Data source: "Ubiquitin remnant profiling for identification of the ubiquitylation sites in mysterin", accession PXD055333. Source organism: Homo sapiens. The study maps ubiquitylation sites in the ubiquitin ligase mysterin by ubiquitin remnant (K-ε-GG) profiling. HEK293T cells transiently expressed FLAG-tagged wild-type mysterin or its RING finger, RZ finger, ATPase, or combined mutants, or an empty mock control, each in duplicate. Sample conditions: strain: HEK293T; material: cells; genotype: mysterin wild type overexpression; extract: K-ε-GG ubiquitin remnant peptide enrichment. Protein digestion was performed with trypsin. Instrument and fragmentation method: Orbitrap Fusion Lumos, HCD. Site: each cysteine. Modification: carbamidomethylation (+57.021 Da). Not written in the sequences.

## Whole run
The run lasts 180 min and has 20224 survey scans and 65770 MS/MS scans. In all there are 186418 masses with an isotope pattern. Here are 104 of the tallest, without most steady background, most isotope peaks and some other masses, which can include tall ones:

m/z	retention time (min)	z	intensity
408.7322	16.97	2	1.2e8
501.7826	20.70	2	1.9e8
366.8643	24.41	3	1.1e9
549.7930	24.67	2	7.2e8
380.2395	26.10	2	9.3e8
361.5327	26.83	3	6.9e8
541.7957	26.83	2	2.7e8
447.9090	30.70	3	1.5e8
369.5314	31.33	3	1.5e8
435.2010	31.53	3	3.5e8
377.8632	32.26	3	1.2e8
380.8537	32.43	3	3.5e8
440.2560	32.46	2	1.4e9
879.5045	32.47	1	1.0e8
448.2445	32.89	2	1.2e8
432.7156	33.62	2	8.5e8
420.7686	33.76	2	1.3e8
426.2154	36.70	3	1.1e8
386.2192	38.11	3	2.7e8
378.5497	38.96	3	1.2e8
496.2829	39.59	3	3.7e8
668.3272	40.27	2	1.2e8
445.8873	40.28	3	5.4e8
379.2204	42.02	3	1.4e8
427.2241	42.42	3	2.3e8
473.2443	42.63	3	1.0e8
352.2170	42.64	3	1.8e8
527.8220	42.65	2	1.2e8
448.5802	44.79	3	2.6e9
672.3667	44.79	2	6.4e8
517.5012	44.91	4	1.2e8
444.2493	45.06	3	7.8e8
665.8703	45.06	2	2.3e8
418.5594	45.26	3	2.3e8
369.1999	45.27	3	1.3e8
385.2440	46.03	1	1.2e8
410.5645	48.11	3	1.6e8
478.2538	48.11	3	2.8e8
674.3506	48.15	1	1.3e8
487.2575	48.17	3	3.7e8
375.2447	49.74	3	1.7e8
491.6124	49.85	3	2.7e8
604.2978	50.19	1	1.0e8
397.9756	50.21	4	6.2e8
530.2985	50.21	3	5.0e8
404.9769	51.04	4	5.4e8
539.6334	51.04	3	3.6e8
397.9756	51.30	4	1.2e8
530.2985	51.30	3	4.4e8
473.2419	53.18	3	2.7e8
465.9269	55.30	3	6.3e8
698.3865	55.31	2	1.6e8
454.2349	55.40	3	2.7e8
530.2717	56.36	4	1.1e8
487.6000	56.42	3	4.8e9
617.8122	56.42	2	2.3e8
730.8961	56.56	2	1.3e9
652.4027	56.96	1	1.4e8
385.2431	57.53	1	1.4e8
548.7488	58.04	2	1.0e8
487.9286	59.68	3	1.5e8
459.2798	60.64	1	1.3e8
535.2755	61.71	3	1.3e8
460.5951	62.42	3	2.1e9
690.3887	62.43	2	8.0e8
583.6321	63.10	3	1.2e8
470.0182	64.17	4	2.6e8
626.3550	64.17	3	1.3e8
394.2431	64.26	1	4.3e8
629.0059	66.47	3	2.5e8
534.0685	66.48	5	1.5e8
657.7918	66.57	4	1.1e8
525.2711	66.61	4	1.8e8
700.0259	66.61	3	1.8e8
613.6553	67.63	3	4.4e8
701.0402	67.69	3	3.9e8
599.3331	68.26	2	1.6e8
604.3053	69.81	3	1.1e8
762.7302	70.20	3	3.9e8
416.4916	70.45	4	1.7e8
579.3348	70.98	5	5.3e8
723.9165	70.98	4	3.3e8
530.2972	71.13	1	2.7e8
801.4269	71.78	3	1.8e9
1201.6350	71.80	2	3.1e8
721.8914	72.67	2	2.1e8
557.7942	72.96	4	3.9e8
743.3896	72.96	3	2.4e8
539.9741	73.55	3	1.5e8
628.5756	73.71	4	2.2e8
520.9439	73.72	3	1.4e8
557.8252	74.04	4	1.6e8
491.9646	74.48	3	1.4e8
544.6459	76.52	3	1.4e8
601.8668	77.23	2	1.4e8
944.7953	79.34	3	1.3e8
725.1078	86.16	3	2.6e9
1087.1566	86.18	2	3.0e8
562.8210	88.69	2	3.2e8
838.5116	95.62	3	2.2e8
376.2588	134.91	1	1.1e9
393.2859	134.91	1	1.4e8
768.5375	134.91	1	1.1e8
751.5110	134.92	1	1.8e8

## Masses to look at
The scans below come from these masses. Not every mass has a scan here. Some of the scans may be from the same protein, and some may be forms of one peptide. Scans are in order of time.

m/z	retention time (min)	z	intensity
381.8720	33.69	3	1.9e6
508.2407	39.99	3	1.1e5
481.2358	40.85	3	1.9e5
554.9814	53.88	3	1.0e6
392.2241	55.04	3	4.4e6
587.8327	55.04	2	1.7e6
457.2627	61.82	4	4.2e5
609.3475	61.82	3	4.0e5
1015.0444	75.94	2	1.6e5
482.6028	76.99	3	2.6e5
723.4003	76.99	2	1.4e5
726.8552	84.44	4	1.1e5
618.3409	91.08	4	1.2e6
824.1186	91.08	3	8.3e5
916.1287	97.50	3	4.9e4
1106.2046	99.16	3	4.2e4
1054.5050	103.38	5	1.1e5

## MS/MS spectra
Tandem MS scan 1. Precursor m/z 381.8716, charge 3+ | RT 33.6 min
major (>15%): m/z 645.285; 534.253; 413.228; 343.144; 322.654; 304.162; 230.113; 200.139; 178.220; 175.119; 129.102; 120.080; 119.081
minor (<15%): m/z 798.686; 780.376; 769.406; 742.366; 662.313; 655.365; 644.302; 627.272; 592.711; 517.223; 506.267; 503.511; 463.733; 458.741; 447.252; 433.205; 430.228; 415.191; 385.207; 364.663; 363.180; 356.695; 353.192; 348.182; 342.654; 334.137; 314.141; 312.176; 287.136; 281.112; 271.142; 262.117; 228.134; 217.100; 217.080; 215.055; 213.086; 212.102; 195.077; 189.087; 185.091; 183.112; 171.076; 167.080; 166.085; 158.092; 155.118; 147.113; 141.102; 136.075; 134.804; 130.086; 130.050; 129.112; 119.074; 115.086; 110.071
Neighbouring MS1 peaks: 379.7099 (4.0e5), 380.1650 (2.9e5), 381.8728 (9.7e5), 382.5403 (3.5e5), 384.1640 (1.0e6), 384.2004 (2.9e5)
Annotated peaks: y1 +R at 175.119, y2 +H at 312.176, y3 +T at 413.228, y4 +K[GG] at 655.365, y5 +N at 769.406, y5++ at 385.207, y6++ +F at 458.741, b2 +NI at 228.134, y1-NH3 at 158.092, a2 at 200.139, imm. H at 110.071, imm. F at 120.080, imm. R at 129.112
Candidate sequences:
  NIFNK[GG]THR: firm
Protein: Coatomer subunit zeta-1 (COPZ1, P61923)

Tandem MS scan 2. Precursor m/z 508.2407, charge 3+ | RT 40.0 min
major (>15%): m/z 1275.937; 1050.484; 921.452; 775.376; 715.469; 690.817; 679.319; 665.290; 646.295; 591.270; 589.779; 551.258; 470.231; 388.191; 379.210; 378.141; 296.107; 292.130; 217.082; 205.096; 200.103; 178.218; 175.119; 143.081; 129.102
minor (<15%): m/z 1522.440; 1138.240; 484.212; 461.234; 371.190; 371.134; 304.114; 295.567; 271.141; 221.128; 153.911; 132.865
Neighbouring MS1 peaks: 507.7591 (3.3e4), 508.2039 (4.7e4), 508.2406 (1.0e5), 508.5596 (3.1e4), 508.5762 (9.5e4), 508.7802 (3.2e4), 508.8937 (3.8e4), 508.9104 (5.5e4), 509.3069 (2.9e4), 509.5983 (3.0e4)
Annotated peaks: y1 +R at 175.119, y3 +GF at 379.210, y5 +GD at 551.258, y6 +Q at 679.319, y7 +K[GG] at 921.452, y7++ at 461.234, y8 +E at 1050.484, y9++ +M at 591.270, y11++ +AQ at 690.817, b2 +AA at 143.081, y10-H2O++ at 646.295, internal AAQ at 271.141
Candidate sequences:
  AAAQMEK[GG]QGDGFR: firm
Protein: Up-regulator of cell proliferation (URGCP, Q8TCY9)

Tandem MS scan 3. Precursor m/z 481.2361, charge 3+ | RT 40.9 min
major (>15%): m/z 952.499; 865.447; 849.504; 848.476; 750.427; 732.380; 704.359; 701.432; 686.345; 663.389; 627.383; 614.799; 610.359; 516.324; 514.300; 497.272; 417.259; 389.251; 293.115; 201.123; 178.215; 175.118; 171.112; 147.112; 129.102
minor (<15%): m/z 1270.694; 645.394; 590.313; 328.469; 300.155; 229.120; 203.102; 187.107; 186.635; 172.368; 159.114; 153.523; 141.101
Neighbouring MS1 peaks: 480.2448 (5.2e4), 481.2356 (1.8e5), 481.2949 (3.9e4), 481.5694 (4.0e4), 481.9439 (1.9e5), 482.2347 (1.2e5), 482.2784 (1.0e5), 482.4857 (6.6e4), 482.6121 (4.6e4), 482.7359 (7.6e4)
Annotated peaks: y1 +R at 175.118, y2 +K[GG] at 417.259, y3 +V at 516.324, y4 +F at 663.389, y5 +S at 750.427, y6 +D at 865.447, y7 +S at 952.499, b2 +VS at 187.107, a2 at 159.114
Candidate sequences:
  VSSTDSDSFVK[GG]R: firm
Protein: Up-regulator of cell proliferation (URGCP, Q8TCY9)

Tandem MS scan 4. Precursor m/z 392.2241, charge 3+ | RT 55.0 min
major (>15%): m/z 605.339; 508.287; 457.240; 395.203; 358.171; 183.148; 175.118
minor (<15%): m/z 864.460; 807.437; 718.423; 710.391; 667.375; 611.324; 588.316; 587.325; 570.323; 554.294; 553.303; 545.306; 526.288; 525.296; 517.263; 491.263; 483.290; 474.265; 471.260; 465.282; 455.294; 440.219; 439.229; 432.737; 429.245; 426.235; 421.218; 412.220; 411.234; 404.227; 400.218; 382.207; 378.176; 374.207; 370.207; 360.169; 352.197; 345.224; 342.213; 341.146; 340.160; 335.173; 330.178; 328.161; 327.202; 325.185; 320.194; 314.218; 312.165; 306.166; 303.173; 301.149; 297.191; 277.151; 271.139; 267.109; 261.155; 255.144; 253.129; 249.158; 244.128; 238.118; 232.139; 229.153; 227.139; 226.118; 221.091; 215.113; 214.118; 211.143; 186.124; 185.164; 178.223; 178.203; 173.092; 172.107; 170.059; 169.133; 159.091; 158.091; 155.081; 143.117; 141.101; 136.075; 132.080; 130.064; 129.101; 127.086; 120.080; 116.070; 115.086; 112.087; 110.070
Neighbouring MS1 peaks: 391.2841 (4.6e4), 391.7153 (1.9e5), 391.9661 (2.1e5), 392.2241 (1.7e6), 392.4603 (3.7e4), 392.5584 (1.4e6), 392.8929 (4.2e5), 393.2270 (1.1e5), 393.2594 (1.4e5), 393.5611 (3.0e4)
Annotated peaks: y1 +R at 175.118, y2 +G at 232.139, y3 +Y at 395.203, y4 +L at 508.287, y5 +P at 605.339, y5++ at 303.173, y6 +I at 718.423, b2 +DK[GG] at 358.171, b3 +V at 457.240, b4 +I at 570.323, b5 +P at 667.375, y1-NH3 at 158.091, y2-NH3 at 215.113, y3-NH3 at 378.176, y4-NH3 at 491.263, y5-NH3 at 588.316, b2-H2O at 340.160, b2-NH3 at 341.146, b3-H2O at 439.229, b4-NH3++ at 277.151, b5-H2O++ at 325.185, a2 at 330.178, a3 at 429.245, internal IP-CO at 183.148, internal IP at 211.143, internal YG at 221.091, internal K[GG]V-CO at 314.218, internal K[GG]V at 342.213, internal PLY at 374.207, internal K[GG]VI at 455.294, imm. R-NH3 at 112.087, imm. Y at 136.075
Candidate sequences:
  DK[GG]VIPLYGR: firm
Protein: E3 ubiquitin-protein ligase RNF185 (RNF185, Q96GF1)

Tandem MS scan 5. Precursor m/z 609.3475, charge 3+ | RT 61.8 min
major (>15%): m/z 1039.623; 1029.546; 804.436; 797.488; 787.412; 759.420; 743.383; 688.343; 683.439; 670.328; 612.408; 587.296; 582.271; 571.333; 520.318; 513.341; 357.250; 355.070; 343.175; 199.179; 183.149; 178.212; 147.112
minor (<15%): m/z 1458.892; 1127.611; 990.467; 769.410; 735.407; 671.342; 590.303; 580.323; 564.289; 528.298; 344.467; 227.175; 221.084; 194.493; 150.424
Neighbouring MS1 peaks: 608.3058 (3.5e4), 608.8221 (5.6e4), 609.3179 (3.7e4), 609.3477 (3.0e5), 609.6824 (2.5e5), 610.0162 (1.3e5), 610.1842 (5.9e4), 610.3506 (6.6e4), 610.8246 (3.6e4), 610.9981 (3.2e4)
Annotated peaks: y1 +K at 147.112, y3 +PI at 357.250, y5 +GV at 513.341, y6 +V at 612.408, y7 +A at 683.439, y8 +N at 797.488, y9 +K[GG] at 1039.623, y9++ at 520.318, b3 +DRA at 343.175, b5 +PF at 587.296, b6 +T at 688.343, b7 +V at 787.412, b8 +K[GG] at 1029.546, b13++ at 735.407, b6-H2O at 670.328, b7-H2O at 769.410, a7 at 759.420
Candidate sequences:
  DRAPFTVK[GG]NAVGVPIK: firm
Protein: Intermembrane lipid transfer protein VPS13C (VPS13C, Q709C8)

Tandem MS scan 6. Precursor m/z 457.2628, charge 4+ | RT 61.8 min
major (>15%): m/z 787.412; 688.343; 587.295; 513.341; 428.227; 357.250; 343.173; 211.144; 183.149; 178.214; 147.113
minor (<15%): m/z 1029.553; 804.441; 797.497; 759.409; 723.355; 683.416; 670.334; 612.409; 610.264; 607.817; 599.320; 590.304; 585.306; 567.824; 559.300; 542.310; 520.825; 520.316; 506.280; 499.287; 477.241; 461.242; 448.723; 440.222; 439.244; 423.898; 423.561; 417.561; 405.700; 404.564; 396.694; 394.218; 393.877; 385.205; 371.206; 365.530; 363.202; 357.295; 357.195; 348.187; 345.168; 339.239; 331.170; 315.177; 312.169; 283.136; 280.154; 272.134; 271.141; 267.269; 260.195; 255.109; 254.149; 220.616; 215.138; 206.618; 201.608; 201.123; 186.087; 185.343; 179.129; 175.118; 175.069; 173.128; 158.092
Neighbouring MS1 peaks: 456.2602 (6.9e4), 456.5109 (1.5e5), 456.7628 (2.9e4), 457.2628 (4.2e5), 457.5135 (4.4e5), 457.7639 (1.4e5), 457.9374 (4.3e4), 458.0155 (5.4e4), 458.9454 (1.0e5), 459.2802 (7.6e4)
The same neutral mass as scan 5, at another charge and at about the same time. Recurring here: that scan's b7, b8, y1, y3, y5, y6, y8 and y9++.
Annotated peaks: y1 +K at 147.113, y2 +I at 260.195, y3 +P at 357.250, y3++ at 179.129, y5 +GV at 513.341, y6 +V at 612.409, y8 +NA at 797.497, y9++ +K[GG] at 520.316, b2 +DR at 272.134, b3 +A at 343.173, b4 +P at 440.222, b4++ at 220.616, b5 +F at 587.295, b6 +T at 688.343, b7 +V at 787.412, b8 +K[GG] at 1029.553, b10++ +NA at 607.817, y3-H2O at 339.239, b2-NH3 at 255.109, b6-H2O at 670.334, b7-H2O++ at 385.205, a3 at 315.177, a5 at 559.300, internal NA-CO at 158.092, internal TV-CO at 173.128, internal PI-CO at 183.149, internal NA at 186.087, internal TV at 201.123, internal PI at 211.144, internal GVP at 254.149, internal K[GG]NA at 428.227
Candidate sequences:
  DRAPFTVK[GG]NAVGVPIK: firm
Protein: Intermembrane lipid transfer protein VPS13C (VPS13C, Q709C8)

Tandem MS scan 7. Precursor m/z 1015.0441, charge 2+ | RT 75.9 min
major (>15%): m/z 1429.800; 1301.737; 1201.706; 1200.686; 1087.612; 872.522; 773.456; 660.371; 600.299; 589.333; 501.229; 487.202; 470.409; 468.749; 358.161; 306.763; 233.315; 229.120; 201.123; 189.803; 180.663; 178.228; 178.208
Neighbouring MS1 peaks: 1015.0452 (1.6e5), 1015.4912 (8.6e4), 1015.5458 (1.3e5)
Annotated peaks: y4 at 589.333, y5 +A at 660.371, y6 +L at 773.456, y7 +V at 872.522, y9 +SQ at 1087.612, y10 +L at 1200.686, y11 +T at 1301.737, y12 +Q at 1429.800, b2 +VE at 229.120, b3 +E at 358.161, b4 +E at 487.202, b5 +I at 600.299, a2 at 201.123
Candidate sequences:
  VEEEIQTLSQVLAAK[GG]EK: firm
Protein: Tumor protein D52 (TPD52, P55327)

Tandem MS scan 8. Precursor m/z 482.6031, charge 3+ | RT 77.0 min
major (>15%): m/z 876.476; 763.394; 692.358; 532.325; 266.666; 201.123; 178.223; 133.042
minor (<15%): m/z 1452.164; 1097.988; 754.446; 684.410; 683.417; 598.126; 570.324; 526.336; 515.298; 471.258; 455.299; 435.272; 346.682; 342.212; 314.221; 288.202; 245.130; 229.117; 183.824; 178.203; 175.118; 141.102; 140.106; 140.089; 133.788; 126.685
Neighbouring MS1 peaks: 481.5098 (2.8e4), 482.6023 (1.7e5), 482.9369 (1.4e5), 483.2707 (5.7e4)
Annotated peaks: y1 +R at 175.118, y2 +L at 288.202, y3 +F at 435.272, y4 +P at 532.325, y4++ at 266.666, y5 +C at 692.358, y5++ at 346.682, y6 +A at 763.394, y7 +L at 876.476, b2 +DL at 229.117, b3 +K[GG] at 471.258, b4 +V at 570.324, b5 +L at 683.417, b5++ at 342.212, b6 +A at 754.446, y4-NH3 at 515.298, a2 at 201.123, internal PF at 245.130, internal LK[GG]V at 455.299, internal K[GG]VLA at 526.336, imm. C(cam) at 133.042
Candidate sequences:
  DLK[GG]VLACPFLR: firm
Protein: Intermembrane lipid transfer protein VPS13C (VPS13C, Q709C8)

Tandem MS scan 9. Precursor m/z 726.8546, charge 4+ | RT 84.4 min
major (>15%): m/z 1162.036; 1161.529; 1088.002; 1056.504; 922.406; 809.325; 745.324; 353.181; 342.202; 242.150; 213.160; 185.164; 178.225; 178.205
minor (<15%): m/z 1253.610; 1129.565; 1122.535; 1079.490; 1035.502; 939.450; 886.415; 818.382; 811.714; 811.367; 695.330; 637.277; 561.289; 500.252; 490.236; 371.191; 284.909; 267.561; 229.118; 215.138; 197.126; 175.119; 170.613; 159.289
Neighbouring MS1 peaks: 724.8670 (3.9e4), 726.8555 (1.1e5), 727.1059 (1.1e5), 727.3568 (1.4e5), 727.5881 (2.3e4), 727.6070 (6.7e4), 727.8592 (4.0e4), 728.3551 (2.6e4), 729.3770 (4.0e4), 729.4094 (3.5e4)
Annotated peaks: nothing assigned
Candidate sequences: none found

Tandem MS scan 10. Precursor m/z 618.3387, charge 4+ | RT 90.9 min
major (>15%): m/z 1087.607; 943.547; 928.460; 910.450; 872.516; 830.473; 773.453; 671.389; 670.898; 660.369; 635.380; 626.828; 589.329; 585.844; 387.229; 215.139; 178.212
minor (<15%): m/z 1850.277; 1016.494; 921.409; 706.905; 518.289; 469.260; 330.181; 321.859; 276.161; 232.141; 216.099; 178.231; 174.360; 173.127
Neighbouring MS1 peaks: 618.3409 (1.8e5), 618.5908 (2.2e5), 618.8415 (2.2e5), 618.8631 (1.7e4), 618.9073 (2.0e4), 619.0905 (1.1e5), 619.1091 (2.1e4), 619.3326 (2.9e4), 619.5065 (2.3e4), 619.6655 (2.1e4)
Relative to scan 7, this peptide measures about 441.25 Da heavier. The peaks in common include scan 7's y4, y5, y6, y7 and y9. Moved by the same mass: scan 7's b4 to 928.460 (b8 here).
Annotated peaks: y3 +K[GG]EK at 518.289, y4 +A at 589.329, y5 +A at 660.369, y6 +L at 773.453, y6++ at 387.229, y7 +V at 872.516, y9 +SQ at 1087.607, b8 at 928.460, b8-H2O at 910.450, b11-H2O++ at 626.828, a2 at 215.139, internal SQ at 216.099
Candidate sequences:
  ELAKVEEEIQTLSQVLAAK[GG]EK: good
Protein: Tumor protein D52 (TPD52, P55327)

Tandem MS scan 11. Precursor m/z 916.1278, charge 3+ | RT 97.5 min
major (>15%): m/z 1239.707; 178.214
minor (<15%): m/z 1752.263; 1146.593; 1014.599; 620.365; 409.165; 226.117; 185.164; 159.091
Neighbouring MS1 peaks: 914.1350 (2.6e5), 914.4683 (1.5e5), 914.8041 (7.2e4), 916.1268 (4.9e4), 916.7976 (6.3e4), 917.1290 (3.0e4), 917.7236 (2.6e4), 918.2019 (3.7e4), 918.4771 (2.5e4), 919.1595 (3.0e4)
Annotated peaks: y7 at 1014.599, y9 +PQ at 1239.707, y9++ at 620.365, a2 at 185.164, imm. W at 159.091
Candidate sequences:
  VLGWGGSYDDDTQLPQILEK[GG]LER: tentative
Protein: Diacylglycerol kinase eta (DGKH, Q86XP1), if the peptide is right

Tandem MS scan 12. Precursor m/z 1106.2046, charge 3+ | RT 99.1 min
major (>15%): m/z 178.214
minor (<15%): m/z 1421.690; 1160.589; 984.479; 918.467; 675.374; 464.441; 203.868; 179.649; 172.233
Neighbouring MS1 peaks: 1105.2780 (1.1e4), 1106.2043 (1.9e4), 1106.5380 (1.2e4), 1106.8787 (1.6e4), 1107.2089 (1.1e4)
Annotated peaks: y7 at 675.374, y9 +DQ at 918.467, y11 +EL at 1160.589, y13 +FN at 1421.690
Candidate sequences:
  IVEEANK[GG]AFEYNMQIFNELDQAGSTLAR picked at isotope +1: tentative
Protein: Heme oxygenase 2 (HMOX2, P30519), if the peptide is right

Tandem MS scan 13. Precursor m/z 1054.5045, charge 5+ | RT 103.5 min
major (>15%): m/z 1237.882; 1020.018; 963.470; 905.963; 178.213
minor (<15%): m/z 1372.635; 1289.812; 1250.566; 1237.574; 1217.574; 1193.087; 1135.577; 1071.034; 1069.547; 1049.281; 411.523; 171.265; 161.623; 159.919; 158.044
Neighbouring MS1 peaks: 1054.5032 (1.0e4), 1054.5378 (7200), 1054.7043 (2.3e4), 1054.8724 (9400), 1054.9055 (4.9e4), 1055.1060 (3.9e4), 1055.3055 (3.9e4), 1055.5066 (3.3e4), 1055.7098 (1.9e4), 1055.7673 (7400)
Annotated peaks: nothing assigned
Candidate sequences: none found

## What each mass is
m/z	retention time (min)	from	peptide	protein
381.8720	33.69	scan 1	NIFNK[GG]THR	COPZ1
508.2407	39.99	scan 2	AAAQMEK[GG]QGDGFR	URGCP
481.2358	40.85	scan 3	VSSTDSDSFVK[GG]R	URGCP
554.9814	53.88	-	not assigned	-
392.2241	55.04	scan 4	DK[GG]VIPLYGR	RNF185
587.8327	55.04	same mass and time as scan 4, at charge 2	DK[GG]VIPLYGR	RNF185
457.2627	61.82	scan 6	DRAPFTVK[GG]NAVGVPIK	VPS13C
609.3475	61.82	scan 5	DRAPFTVK[GG]NAVGVPIK	VPS13C
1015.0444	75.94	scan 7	VEEEIQTLSQVLAAK[GG]EK	TPD52
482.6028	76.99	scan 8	DLK[GG]VLACPFLR	VPS13C
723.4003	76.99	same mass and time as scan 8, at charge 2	DLK[GG]VLACPFLR	VPS13C
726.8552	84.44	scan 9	not assigned	-
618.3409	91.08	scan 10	ELAKVEEEIQTLSQVLAAK[GG]EK	TPD52
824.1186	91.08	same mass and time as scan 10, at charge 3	ELAKVEEEIQTLSQVLAAK[GG]EK	TPD52
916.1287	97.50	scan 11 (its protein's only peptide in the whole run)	VLGWGGSYDDDTQLPQILEK[GG]LER (uncertain)	DGKH, if the peptide is right (rests on one peptide)
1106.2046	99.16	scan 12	IVEEANK[GG]AFEYNMQIFNELDQAGSTLAR picked at isotope +1 (uncertain)	HMOX2, if the peptide is right
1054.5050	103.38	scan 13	not assigned	-

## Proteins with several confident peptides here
- Scans 2 and 3: 2 peptides of Up-regulator of cell proliferation (URGCP, Q8TCY9). These scans cover residues 419-430 and 848-860 of its 931 residues.
- Scans 5, 6 and 8: 2 peptides of Intermembrane lipid transfer protein VPS13C (VPS13C, Q709C8). These scans cover residues 2153-2163 and 2420-2435 of its 3753 residues.
- Scans 7 and 10: 2 peptides of Tumor protein D52 (TPD52, P55327). These scans cover residues 82-102 of its 224 residues.